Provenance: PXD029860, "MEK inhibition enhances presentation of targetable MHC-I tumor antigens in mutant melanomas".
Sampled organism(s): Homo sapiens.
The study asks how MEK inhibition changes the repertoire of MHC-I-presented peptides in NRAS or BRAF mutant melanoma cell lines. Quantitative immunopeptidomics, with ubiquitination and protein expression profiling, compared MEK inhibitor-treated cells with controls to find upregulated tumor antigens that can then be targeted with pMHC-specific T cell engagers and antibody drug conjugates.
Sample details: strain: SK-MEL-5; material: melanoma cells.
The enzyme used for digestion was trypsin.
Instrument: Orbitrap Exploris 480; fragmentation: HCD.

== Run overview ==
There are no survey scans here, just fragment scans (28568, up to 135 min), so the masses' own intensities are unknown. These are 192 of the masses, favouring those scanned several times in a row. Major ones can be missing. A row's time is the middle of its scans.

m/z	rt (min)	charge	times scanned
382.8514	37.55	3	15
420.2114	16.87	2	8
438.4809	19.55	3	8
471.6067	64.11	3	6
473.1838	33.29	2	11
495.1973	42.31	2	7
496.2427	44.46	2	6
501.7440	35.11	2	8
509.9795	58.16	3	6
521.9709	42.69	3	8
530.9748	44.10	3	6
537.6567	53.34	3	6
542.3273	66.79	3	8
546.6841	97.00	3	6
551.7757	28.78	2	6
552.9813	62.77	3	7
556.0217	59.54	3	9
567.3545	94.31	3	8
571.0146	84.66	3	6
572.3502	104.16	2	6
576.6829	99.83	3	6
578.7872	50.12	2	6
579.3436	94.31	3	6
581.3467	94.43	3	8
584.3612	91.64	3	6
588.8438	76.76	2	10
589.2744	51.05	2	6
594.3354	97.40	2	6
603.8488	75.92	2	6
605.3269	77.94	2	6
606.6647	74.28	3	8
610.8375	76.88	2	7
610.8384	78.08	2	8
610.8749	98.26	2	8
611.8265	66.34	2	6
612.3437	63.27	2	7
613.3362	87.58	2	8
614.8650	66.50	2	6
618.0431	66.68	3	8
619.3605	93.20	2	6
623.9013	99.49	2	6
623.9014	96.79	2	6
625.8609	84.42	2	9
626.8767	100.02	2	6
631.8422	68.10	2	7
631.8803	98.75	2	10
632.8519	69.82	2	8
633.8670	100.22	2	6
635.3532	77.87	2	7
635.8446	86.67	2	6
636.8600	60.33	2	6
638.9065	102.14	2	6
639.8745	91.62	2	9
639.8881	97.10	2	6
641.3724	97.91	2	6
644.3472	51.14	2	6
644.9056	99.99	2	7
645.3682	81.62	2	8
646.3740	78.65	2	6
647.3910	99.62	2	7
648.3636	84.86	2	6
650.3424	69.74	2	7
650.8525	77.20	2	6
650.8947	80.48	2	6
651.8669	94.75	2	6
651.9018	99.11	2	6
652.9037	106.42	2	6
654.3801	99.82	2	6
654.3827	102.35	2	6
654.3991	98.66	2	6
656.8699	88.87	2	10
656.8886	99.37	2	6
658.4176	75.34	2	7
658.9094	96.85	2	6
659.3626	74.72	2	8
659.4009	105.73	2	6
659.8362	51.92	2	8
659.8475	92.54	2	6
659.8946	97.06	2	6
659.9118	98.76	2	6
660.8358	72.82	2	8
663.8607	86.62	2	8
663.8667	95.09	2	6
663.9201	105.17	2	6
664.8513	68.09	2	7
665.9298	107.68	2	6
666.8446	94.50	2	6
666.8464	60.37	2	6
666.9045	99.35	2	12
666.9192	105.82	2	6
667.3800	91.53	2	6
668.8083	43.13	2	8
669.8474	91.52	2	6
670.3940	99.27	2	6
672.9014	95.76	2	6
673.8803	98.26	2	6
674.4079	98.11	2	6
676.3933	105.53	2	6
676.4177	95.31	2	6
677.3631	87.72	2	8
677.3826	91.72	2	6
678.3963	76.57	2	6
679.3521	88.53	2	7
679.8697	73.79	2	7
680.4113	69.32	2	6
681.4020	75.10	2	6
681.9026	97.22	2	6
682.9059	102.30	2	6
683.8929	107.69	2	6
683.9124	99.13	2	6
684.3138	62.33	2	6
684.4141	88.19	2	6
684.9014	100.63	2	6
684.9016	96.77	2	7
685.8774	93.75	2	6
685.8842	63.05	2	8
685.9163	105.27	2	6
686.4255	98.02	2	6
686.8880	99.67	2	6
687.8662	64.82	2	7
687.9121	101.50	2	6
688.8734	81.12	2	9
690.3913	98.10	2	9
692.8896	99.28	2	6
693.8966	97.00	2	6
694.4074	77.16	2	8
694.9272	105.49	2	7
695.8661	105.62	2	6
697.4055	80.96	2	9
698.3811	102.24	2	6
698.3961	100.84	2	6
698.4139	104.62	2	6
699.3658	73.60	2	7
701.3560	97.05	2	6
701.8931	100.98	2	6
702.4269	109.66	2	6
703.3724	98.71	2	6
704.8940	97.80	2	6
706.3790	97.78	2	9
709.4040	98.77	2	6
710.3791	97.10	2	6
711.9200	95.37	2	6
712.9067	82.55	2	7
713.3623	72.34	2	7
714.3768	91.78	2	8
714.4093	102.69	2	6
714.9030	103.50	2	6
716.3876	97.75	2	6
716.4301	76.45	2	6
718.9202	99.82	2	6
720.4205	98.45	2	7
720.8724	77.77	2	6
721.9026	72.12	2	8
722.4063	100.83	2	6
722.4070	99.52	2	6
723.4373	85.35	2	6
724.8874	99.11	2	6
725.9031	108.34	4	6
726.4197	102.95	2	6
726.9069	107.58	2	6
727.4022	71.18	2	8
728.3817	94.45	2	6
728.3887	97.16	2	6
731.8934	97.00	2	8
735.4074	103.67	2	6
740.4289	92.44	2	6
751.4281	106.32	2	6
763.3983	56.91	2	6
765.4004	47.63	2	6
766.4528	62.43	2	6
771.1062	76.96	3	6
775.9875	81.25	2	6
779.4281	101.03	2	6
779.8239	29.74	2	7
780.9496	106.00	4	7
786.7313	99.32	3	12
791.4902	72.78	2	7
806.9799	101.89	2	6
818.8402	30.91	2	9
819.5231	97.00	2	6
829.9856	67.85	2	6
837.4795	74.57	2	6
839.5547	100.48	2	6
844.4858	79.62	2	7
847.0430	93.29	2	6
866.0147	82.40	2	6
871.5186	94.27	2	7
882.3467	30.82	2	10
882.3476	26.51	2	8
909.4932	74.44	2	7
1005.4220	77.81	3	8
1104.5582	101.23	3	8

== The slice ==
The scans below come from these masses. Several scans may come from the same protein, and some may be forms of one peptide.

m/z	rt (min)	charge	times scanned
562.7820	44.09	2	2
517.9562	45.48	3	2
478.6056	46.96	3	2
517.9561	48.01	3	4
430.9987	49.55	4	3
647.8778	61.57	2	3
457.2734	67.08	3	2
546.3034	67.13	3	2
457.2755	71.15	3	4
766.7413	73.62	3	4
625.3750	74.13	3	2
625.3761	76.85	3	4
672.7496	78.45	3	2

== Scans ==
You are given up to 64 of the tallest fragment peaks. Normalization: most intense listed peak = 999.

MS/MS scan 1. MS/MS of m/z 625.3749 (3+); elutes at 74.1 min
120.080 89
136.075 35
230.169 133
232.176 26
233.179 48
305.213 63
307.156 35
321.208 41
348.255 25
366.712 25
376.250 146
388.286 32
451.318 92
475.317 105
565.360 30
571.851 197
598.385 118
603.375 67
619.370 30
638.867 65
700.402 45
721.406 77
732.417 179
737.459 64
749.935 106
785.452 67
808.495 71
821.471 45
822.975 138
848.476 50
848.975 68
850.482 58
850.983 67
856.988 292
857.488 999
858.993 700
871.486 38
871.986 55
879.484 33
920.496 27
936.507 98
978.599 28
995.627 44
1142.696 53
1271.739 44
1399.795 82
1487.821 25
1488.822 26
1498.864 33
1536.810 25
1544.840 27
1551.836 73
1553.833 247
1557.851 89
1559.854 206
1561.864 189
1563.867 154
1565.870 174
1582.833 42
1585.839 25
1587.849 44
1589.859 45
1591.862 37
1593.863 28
Interpretation: (tmtpro)-AVQEFGLARFK(tmtpro) - 99%
From: PRELI domain-containing protein 1, mitochondrial (PRELID1, Q9Y255)
Fragment annotation: {"imm(F)": 120.080, "intact tag": 305.213, "a1": 348.255, "b1": 376.250, "y1": 451.318, "b2": 475.317, "y7²⁺": 571.851, "y2": 598.385, "b3": 603.375, "prec-H2O³⁺": 619.370, "b9²⁺": 638.867, "y9²⁺": 700.402, "b4": 732.417, "y3-NH3": 737.459, "y10²⁺": 749.935, "y4-NH3": 808.495, "b5": 879.484, "b6": 936.507, "y6-NH3": 978.599, "y6": 995.627, "y7": 1142.696, "y8": 1271.739, "y9": 1399.795, "y10": 1498.864}

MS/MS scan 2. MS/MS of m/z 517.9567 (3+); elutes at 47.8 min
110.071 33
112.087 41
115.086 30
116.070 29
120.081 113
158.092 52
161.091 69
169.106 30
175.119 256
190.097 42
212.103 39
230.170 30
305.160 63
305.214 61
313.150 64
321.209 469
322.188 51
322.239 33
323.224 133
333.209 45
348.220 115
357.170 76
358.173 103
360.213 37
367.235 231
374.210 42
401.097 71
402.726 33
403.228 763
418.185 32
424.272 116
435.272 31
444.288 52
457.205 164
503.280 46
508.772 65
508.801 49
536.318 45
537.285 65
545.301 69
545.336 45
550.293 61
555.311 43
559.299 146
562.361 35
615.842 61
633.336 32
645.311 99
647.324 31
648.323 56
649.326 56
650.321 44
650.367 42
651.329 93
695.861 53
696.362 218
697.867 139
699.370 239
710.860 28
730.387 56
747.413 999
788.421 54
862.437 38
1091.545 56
Interpretation: (tmtpro)-RTQDPNTIFR - 99%
From: Ras GTPase-activating protein 3 (RASA3, Q14644)
Fragment annotation: {"imm(R-NH3)": 112.087, "imm(F)": 120.081, "y1-NH3": 158.092, "y1": 175.119, "int. PN": 212.103, "y2-NH3": 305.160, "intact tag": 305.214, "int. PNT": 313.150, "y2": 322.188, "y6²⁺": 374.210, "b4²⁺": 403.228, "y3": 435.272, "b6²⁺": 508.772, "y4": 536.318, "b2-NH3": 545.336, "b7-H2O²⁺": 550.293, "b7²⁺": 559.299, "b2": 562.361, "b8²⁺": 615.842, "y5-NH3": 633.336, "y5": 650.367, "y6-NH3": 730.387, "y6": 747.413, "b4-NH3": 788.421, "y7": 862.437, "y9": 1091.545}

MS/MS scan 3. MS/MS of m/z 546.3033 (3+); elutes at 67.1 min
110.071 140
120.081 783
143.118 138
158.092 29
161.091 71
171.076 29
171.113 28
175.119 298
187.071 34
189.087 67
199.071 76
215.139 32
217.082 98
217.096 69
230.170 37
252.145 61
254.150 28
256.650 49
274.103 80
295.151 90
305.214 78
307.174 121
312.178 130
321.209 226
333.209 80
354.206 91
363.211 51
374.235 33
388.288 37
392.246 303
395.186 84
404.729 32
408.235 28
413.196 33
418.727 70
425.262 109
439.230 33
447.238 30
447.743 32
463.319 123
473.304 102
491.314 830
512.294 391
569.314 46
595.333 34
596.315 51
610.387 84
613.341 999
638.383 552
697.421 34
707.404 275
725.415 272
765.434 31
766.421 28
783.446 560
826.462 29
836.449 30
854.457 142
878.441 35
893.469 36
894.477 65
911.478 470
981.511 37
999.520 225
Interpretation: (tmtpro)-SVFSEGITSLHR - 99%
From: Formin-1 (FMN1, Q68DA7)
Fragment annotation: {"imm(H)": 110.071, "imm(F)": 120.081, "int. GI-CO": 143.118, "y1-NH3": 158.092, "int. TS-CO": 161.091, "int. TS-H2O": 171.076, "int. GI": 171.113, "y1": 175.119, "int. EG": 187.071, "int. TS": 189.087, "int. SE-H2O": 199.071, "int. IT": 215.139, "int. SE": 217.082, "y4²⁺": 256.650, "int. SEG": 274.103, "y2-NH3": 295.151, "intact tag": 305.214, "y5²⁺": 307.174, "y2": 312.178, "b1": 392.246, "y3-NH3": 408.235, "y3": 425.262, "int. TSLH": 439.230, "y8-H2O²⁺": 447.743, "a2": 463.319, "b2-H2O": 473.304, "b2": 491.314, "y4": 512.294, "y5-H2O": 595.333, "y5-NH3": 596.315, "a3": 610.387, "y5": 613.341, "b3": 638.383, "a4": 697.421, "b4-H2O": 707.404, "b4": 725.415, "y7-H2O": 765.434, "y7-NH3": 766.421, "y7": 783.446, "a5": 826.462, "b5-H2O": 836.449, "b5": 854.457, "b6-H2O": 893.469, "y8-H2O": 894.477, "b6": 911.478, "y9-H2O": 981.511, "y9": 999.520}

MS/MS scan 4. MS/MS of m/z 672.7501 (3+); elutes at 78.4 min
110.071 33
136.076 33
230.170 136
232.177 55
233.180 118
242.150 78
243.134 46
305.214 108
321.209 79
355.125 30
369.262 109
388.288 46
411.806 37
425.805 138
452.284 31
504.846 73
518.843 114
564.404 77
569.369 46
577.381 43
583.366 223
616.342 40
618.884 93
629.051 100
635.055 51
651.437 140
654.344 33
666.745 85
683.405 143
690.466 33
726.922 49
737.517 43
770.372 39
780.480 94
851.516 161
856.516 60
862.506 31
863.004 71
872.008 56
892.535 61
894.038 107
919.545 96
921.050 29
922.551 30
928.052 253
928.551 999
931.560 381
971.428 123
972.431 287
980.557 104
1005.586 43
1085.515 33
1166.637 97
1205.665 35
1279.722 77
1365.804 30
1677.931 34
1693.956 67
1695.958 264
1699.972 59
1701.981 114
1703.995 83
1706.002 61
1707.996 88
Interpretation: (tmtpro)-K(tmtpro)LSAEVESLK(tmtpro) - 90%
From: Coiled-coil domain-containing protein 18 (CCDC18, Q5T9S5)
Fragment annotation: {"intact tag": 305.214, "b1²⁺": 369.262, "b2²⁺": 425.805, "b4²⁺": 504.846, "y2": 564.404, "b5²⁺": 569.369, "b6²⁺": 618.884, "y3": 651.437, "prec-H2O³⁺": 666.745, "b7²⁺": 683.405, "b8²⁺": 726.922, "b1": 737.517, "y4": 780.480, "y5-NH3": 862.506, "y8": 1166.637, "y9": 1279.722, "b7": 1365.804}

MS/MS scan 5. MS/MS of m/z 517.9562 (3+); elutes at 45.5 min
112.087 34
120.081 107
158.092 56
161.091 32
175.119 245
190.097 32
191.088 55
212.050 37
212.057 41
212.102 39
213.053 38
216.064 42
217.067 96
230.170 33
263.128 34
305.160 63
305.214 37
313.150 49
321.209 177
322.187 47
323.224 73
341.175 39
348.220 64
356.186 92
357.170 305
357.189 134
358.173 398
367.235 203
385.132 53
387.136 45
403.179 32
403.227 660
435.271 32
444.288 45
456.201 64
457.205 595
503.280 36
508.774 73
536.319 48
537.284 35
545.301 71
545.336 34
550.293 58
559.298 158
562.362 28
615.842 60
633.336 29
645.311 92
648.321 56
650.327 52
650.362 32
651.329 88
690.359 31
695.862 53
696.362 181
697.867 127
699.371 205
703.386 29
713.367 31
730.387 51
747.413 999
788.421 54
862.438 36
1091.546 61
Same precursor as scan 2, but 2 min earlier. The peaks in common include that scan's y1, y2, y3, y4, y5, y6, y7 and y9.
Interpretation: (tmtpro)-RTQDPNTIFR - 99%
From: Ras GTPase-activating protein 3 (RASA3, Q14644)
Fragment annotation: {"imm(R-NH3)": 112.087, "imm(F)": 120.081, "y1-NH3": 158.092, "y1": 175.119, "int. PN": 212.102, "y2-NH3": 305.160, "intact tag": 305.214, "int. PNT": 313.150, "y2": 322.187, "b4²⁺": 403.227, "y3": 435.271, "b6²⁺": 508.774, "y4": 536.319, "b2-NH3": 545.336, "b7-H2O²⁺": 550.293, "b7²⁺": 559.298, "b2": 562.362, "b8²⁺": 615.842, "y5-NH3": 633.336, "y5": 650.362, "y6-NH3": 730.387, "y6": 747.413, "b4-NH3": 788.421, "y7": 862.438, "y9": 1091.546}

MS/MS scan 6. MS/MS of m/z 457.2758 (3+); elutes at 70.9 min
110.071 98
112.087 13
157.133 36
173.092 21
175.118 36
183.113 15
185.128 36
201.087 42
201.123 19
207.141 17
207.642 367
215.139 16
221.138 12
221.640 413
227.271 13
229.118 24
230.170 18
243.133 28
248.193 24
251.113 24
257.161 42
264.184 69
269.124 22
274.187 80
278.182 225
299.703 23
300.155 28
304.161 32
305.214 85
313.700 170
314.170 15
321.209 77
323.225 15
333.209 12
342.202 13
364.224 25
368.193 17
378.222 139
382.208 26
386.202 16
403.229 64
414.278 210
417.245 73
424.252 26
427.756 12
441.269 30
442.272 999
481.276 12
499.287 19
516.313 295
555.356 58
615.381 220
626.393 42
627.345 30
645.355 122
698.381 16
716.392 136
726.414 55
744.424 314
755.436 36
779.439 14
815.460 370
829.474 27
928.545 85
Interpretation: (tmtpro)-HLAEVLERV - 99%
From: E3 ubiquitin-protein ligase BRE1A (RNF20, Q5VTR2)
Fragment annotation: {"imm(H)": 110.071, "imm(R-NH3)": 112.087, "int. LA-CO": 157.133, "int. AE-CO": 173.092, "int. LA": 185.128, "int. AE": 201.087, "int. EV-CO": 201.123, "int. LE-CO": 215.139, "b1²⁺": 221.640, "int. EV": 229.118, "int. LE": 243.133, "y2-NH3": 257.161, "y2": 274.187, "b2²⁺": 278.182, "int. AEV": 300.155, "intact tag": 305.214, "b3²⁺": 313.700, "int. LAE": 314.170, "int. EVL": 342.202, "b4²⁺": 378.222, "y3-NH3": 386.202, "y3": 403.229, "a1": 414.278, "b5²⁺": 427.756, "b1": 442.272, "y4-NH3": 499.287, "y4": 516.313, "b2": 555.356, "y5": 615.381, "b3": 626.393, "y6-H2O": 726.414, "y6": 744.424, "b4": 755.436, "y7": 815.460, "y8": 928.545}

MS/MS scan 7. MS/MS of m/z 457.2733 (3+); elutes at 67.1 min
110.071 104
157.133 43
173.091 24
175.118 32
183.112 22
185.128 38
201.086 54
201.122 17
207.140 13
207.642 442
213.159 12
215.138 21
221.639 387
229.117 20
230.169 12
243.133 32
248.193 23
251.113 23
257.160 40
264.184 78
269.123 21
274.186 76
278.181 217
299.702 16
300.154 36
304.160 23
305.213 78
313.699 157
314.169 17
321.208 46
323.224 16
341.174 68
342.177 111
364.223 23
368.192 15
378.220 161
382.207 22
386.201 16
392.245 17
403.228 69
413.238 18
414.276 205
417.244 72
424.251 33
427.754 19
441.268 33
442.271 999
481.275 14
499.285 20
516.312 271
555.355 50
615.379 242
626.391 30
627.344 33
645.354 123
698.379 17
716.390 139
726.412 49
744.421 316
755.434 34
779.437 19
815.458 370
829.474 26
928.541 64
Same precursor as scan 6, but 4 min earlier. Recurring here: scan 6's b5²⁺, y2, y3, y4, y5, y6, y7 and y8.
Interpretation: (tmtpro)-HLAEVLERV - 90%
From: E3 ubiquitin-protein ligase BRE1A (RNF20, Q5VTR2)
Fragment annotation: {"imm(H)": 110.071, "int. LA-CO": 157.133, "int. AE-CO": 173.091, "int. LA": 185.128, "int. AE": 201.086, "int. EV-CO": 201.122, "int. VL": 213.159, "int. LE-CO": 215.138, "b1²⁺": 221.639, "int. EV": 229.117, "int. LE": 243.133, "y2-NH3": 257.160, "y2": 274.186, "b2²⁺": 278.181, "int. AEV": 300.154, "intact tag": 305.213, "b3²⁺": 313.699, "int. LAE": 314.169, "b4²⁺": 378.220, "y3-NH3": 386.201, "y3": 403.228, "int. LAEV": 413.238, "a1": 414.276, "b5²⁺": 427.754, "b1": 442.271, "y4-NH3": 499.285, "y4": 516.312, "b2": 555.355, "y5": 615.379, "b3": 626.391, "y6-H2O": 726.412, "y6": 744.421, "b4": 755.434, "y7": 815.458, "y8": 928.541}

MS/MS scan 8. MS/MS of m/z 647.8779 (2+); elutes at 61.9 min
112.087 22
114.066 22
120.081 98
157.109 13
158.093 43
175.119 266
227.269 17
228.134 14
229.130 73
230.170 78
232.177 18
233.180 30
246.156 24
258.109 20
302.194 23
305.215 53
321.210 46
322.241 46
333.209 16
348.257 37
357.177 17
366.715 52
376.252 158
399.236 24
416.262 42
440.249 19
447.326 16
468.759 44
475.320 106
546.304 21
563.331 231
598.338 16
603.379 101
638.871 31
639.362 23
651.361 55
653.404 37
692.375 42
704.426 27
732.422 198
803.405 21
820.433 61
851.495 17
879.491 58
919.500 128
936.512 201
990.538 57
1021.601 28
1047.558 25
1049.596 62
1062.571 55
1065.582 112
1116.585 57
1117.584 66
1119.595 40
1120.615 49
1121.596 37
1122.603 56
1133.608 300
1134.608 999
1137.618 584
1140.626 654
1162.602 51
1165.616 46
Against scan 1, the neutral mass is about 579.36 Da lighter. Recurring here: scan 1's b1, b2, b3, b4, b5 and b6. Moved by the same mass: scan 1's y6 to 416.262 (y4 here), y7 to 563.331 (y5 here), y8 to 692.375 (y6 here), y9 to 820.433 (y7 here), y10 to 919.500 (y8 here).
Interpretation: (tmtpro)-AVQEFGLAR - 99%
From: PRELI domain-containing protein 1, mitochondrial (PRELID1, Q9Y255)
Fragment annotation: {"imm(R-NH3)": 112.087, "imm(F)": 120.081, "y1-H2O": 157.109, "y1-NH3": 158.093, "y1": 175.119, "y2-NH3": 229.130, "y2": 246.156, "intact tag": 305.215, "a1": 348.257, "int. VQE": 357.177, "b1": 376.252, "y4-NH3": 399.236, "y4": 416.262, "a2": 447.326, "b2": 475.320, "y5-NH3": 546.304, "y5": 563.331, "b3": 603.379, "prec-H2O²⁺": 638.871, "prec-NH3²⁺": 639.362, "y6": 692.375, "a4": 704.426, "b4": 732.422, "y7-NH3": 803.405, "y7": 820.433, "a5": 851.495, "b5": 879.491, "y8": 919.500, "b6": 936.512, "a7": 1021.601, "b7": 1049.596}

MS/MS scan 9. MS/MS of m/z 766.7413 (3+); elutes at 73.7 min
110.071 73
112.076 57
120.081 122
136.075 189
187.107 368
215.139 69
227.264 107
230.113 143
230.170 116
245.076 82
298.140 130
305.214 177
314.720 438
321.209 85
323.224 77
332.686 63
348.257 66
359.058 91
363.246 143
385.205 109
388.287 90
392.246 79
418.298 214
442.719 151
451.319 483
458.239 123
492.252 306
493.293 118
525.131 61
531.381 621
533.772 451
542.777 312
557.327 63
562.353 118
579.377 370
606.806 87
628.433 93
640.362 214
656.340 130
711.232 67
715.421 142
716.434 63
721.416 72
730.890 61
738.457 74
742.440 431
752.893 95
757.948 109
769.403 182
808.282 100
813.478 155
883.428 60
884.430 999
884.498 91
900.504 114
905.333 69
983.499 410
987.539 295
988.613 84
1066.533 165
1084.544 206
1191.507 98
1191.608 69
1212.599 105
Interpretation: (tmtpro)-STFEDVTQVSSAYQK(tmtpro) - 99%
From: Src substrate cortactin (CTTN, Q14247)
Fragment annotation: {"imm(F)": 120.081, "imm(Y)": 136.075, "int. VS": 187.107, "int. TQ": 230.113, "int. ED": 245.076, "intact tag": 305.214, "b1": 392.246, "y1": 451.319, "b2": 493.293, "y2-NH3": 562.353, "y2": 579.377, "b3": 640.362, "y3": 742.440, "b4": 769.403, "y4": 813.478, "b5": 884.430, "y5": 900.504, "b6": 983.499, "y6": 987.539, "b7-H2O": 1066.533, "b7": 1084.544, "b8": 1212.599}

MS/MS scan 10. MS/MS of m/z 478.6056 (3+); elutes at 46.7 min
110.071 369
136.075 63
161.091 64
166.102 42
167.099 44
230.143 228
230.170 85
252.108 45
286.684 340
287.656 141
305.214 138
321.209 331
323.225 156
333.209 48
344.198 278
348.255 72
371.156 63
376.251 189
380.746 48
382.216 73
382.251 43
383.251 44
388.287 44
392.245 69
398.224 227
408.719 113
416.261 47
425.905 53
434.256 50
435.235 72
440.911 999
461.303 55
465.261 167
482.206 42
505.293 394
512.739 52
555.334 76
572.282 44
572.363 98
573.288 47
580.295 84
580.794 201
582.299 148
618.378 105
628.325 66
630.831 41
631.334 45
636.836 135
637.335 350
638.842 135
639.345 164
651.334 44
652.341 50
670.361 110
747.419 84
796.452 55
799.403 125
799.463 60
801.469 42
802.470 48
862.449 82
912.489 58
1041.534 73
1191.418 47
Interpretation: (tmtpro)-AELEDLRQR - 99%
From: E3 ubiquitin-protein ligase BRE1A (RNF20, Q5VTR2)
Fragment annotation: {"y3²⁺": 230.143, "y4²⁺": 286.684, "intact tag": 305.214, "y5²⁺": 344.198, "a1": 348.255, "b1": 376.251, "y6²⁺": 408.719, "y7²⁺": 465.261, "b2": 505.293, "y4-NH3": 555.334, "y4": 572.363, "b3": 618.378, "y5-NH3": 670.361, "b4": 747.419, "y6-NH3": 799.403, "b5": 862.449, "y7-NH3": 912.489, "y8-NH3": 1041.534}

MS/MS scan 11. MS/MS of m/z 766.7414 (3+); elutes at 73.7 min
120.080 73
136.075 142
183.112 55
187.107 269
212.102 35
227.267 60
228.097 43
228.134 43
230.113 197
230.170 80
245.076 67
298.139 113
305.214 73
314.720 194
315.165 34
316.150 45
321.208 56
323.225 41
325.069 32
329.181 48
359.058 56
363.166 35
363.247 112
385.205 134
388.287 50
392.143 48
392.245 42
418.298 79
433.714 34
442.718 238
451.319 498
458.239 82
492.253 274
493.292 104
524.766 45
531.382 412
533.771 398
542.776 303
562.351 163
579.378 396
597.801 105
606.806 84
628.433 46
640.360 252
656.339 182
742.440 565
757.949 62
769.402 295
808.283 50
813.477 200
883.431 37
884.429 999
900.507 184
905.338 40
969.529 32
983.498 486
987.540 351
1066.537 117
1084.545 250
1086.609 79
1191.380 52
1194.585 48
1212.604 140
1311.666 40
The same precursor as scan 9 and at about the same time. Shared peaks include scan 9's b7, b8, y1, y2, y3, y4, y5 and y6.
Interpretation: (tmtpro)-STFEDVTQVSSAYQK(tmtpro) - 99%
From: Src substrate cortactin (CTTN, Q14247)
Fragment annotation: {"imm(F)": 120.080, "imm(Y)": 136.075, "int. VS": 187.107, "int. TQ-H2O": 212.102, "int. QV": 228.134, "int. TQ": 230.113, "int. ED": 245.076, "int. DVT-H2O": 298.139, "intact tag": 305.214, "int. QVS": 315.165, "int. DVT": 316.150, "int. VTQ": 329.181, "int. AYQ": 363.166, "int. FED": 392.143, "b1": 392.245, "y1": 451.319, "b2": 493.292, "y2-NH3": 562.351, "y2": 579.378, "b3": 640.360, "y3": 742.440, "b4": 769.402, "y4": 813.477, "b5": 884.429, "y5": 900.507, "y6-H2O": 969.529, "b6": 983.498, "y6": 987.540, "b7-H2O": 1066.537, "b7": 1084.545, "y7": 1086.609, "b8-H2O": 1194.585, "b8": 1212.604, "b9": 1311.666}

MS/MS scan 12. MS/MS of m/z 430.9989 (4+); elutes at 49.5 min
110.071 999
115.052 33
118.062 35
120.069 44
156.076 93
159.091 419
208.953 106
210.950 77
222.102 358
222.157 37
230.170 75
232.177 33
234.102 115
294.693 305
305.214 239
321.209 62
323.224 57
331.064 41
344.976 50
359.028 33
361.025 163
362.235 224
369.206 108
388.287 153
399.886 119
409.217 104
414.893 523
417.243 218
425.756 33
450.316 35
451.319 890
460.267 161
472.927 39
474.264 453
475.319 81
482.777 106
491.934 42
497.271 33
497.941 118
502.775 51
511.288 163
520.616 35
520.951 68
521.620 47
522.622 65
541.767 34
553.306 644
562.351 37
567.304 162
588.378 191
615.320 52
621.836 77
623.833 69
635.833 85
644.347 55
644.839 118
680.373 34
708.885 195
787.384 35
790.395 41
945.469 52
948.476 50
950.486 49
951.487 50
Interpretation: (tmtpro)-GISRDNWHK(tmtpro) - 99%
From: Small ribosomal subunit protein eS8 (RPS8, P62241)
Fragment annotation: {"imm(H)": 110.071, "imm(W)": 159.091, "y2²⁺": 294.693, "intact tag": 305.214, "b1": 362.235, "b5²⁺": 417.243, "y1": 451.319, "b6²⁺": 474.264, "b2": 475.319, "b3": 562.351, "b7²⁺": 567.304, "y2": 588.378, "y7-NH3²⁺": 615.320, "y7²⁺": 623.833, "b8²⁺": 635.833, "y8²⁺": 680.373}

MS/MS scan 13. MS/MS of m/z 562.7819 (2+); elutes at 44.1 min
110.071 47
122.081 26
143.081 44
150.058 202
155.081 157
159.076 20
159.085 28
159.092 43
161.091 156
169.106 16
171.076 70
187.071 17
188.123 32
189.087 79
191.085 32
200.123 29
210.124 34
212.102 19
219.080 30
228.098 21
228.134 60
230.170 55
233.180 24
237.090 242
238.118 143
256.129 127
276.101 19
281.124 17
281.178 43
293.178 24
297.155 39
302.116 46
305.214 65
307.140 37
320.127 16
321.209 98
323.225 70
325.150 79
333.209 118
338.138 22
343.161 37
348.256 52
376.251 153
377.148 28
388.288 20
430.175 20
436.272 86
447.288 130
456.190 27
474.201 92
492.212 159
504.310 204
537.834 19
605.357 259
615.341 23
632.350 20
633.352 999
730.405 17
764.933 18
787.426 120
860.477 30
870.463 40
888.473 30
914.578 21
Interpretation: (tmtpro)-AAGEPGTSM - 99%
From: E3 ubiquitin-protein ligase BRE1A (RNF20, Q5VTR2)
Fragment annotation: {"y1": 150.058, "int. PG": 155.081, "int. GT": 159.076, "int. TS-CO": 161.091, "int. TS-H2O": 171.076, "int. GE": 187.071, "int. TS": 189.087, "y2-H2O": 219.080, "y2": 237.090, "int. PGT-H2O": 238.118, "int. PGT": 256.129, "intact tag": 305.214, "y3-H2O": 320.127, "y3": 338.138, "int. PGTS": 343.161, "a1": 348.256, "b1": 376.251, "y4-H2O": 377.148, "b2": 447.288, "y5-H2O": 474.201, "y5": 492.212, "b3": 504.310, "a4": 605.357, "b4-H2O": 615.341, "b4": 633.352, "b5": 730.405, "b6": 787.426, "a7": 860.477, "b7-H2O": 870.463, "b7": 888.473}

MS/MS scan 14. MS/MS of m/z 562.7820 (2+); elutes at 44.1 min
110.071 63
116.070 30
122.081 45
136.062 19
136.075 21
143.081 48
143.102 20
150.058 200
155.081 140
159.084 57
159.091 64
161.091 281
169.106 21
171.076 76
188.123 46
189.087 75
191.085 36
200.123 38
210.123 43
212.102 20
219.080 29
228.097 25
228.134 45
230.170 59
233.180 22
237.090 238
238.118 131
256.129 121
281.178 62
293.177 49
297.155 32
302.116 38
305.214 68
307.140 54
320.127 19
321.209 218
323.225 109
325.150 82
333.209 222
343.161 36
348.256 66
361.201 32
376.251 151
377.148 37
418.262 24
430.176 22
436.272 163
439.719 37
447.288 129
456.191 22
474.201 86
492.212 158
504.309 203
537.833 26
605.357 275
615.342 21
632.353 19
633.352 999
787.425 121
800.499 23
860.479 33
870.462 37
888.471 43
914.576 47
Same precursor as scan 13 and at about the same time. Recurring here: that scan's b2, b3, b4, b6, b7, y1, y2 and y5.
Interpretation: (tmtpro)-AAGEPGTSM - 99%
From: E3 ubiquitin-protein ligase BRE1A (RNF20, Q5VTR2)
Fragment annotation: {"y1": 150.058, "int. PG": 155.081, "int. TS-CO": 161.091, "int. TS-H2O": 171.076, "int. TS": 189.087, "y2-H2O": 219.080, "y2": 237.090, "int. PGT-H2O": 238.118, "int. PGT": 256.129, "intact tag": 305.214, "y3-H2O": 320.127, "int. PGTS": 343.161, "a1": 348.256, "b1": 376.251, "y4-H2O": 377.148, "b2": 447.288, "y5-H2O": 474.201, "y5": 492.212, "b3": 504.309, "a4": 605.357, "b4-H2O": 615.342, "b4": 633.352, "b6": 787.425, "a7": 860.479, "b7-H2O": 870.462, "b7": 888.471}

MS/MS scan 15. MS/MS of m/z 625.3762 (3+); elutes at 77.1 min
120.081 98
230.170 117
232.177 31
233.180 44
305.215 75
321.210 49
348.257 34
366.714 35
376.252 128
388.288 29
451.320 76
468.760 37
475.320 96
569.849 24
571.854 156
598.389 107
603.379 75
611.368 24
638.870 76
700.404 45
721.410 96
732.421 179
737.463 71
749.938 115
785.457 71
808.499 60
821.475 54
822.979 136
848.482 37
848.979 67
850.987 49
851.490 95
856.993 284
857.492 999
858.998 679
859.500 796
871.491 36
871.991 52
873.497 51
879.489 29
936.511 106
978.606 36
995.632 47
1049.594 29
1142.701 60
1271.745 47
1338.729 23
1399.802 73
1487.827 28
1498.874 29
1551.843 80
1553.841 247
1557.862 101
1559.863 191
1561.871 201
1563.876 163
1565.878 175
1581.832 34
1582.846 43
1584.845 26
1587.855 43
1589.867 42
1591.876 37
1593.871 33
Same precursor as scan 1, but 3 min later. Shared peaks include scan 1's y6, y7, y7²⁺, y8, y9, y9²⁺, y10 and y10²⁺.
Interpretation: (tmtpro)-AVQEFGLARFK(tmtpro) - 99%
From: PRELI domain-containing protein 1, mitochondrial (PRELID1, Q9Y255)
Fragment annotation: {"imm(F)": 120.081, "intact tag": 305.215, "a1": 348.257, "b1": 376.252, "y1": 451.320, "b2": 475.320, "y7²⁺": 571.854, "y2": 598.389, "b3": 603.379, "b9²⁺": 638.870, "y9²⁺": 700.404, "b4": 732.421, "y3-NH3": 737.463, "y10²⁺": 749.938, "y4-NH3": 808.499, "a5": 851.490, "b5": 879.489, "b6": 936.511, "y6-NH3": 978.606, "y6": 995.632, "b7": 1049.594, "y7": 1142.701, "y8": 1271.745, "y9": 1399.802, "y10": 1498.874}

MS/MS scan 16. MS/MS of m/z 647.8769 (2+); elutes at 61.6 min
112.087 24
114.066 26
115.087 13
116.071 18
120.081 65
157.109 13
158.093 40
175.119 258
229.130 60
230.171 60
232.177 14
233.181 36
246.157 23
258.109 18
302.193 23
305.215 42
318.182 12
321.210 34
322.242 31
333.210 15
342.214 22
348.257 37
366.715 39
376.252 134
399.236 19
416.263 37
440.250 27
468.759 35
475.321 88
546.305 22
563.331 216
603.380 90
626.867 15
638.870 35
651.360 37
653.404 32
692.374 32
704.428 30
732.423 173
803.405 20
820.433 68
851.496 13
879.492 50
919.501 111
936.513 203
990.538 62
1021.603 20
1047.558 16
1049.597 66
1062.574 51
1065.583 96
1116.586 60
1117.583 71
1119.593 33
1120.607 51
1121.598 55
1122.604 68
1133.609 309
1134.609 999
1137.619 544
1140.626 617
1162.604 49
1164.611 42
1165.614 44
The same precursor as scan 8 and at about the same time. The peaks in common include scan 8's b7, y1, y2, y4, y5, y6, y7 and y8.
Interpretation: (tmtpro)-AVQEFGLAR - 99%
From: PRELI domain-containing protein 1, mitochondrial (PRELID1, Q9Y255)
Fragment annotation: {"imm(R-NH3)": 112.087, "imm(F)": 120.081, "y1-H2O": 157.109, "y1-NH3": 158.093, "y1": 175.119, "y2-NH3": 229.130, "y2": 246.157, "intact tag": 305.215, "int. FGL": 318.182, "y3-NH3": 342.214, "a1": 348.257, "b1": 376.252, "y4-NH3": 399.236, "y4": 416.263, "b2": 475.321, "y5-NH3": 546.305, "y5": 563.331, "b3": 603.380, "prec-H2O²⁺": 638.870, "y6": 692.374, "a4": 704.428, "b4": 732.423, "y7-NH3": 803.405, "y7": 820.433, "a5": 851.496, "b5": 879.492, "y8": 919.501, "b6": 936.513, "a7": 1021.603, "b7": 1049.597}

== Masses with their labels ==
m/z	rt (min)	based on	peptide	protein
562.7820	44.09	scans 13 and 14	(tmtpro)-AAGEPGTSM	RNF20
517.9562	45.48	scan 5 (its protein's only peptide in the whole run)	(tmtpro)-RTQDPNTIFR	RASA3 (rests on one peptide)
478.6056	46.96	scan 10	(tmtpro)-AELEDLRQR	RNF20
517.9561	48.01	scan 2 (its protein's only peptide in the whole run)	(tmtpro)-RTQDPNTIFR	RASA3 (rests on one peptide)
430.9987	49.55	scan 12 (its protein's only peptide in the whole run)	(tmtpro)-GISRDNWHK(tmtpro)	RPS8 (rests on one peptide)
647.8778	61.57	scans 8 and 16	(tmtpro)-AVQEFGLAR	PRELID1
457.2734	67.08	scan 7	(tmtpro)-HLAEVLERV	RNF20
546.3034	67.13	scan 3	(tmtpro)-SVFSEGITSLHR	FMN1
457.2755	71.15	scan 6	(tmtpro)-HLAEVLERV	RNF20
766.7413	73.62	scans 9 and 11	(tmtpro)-STFEDVTQVSSAYQK(tmtpro)	CTTN
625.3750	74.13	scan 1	(tmtpro)-AVQEFGLARFK(tmtpro)	PRELID1
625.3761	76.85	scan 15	(tmtpro)-AVQEFGLARFK(tmtpro)	PRELID1
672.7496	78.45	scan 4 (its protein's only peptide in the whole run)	(tmtpro)-K(tmtpro)LSAEVESLK(tmtpro)	CCDC18 (rests on one peptide)

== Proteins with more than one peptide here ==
- Scans 1, 8, 15 and 16: 2 peptides of PRELI domain-containing protein 1, mitochondrial (PRELID1, Q9Y255). These scans cover residues 142-152 of its 219 residues.
- Scans 6, 7, 10, 13 and 14: 3 peptides of E3 ubiquitin-protein ligase BRE1A (RNF20, Q5VTR2). These scans cover residues 9-17, 291-299 and 672-680 of its 975 residues.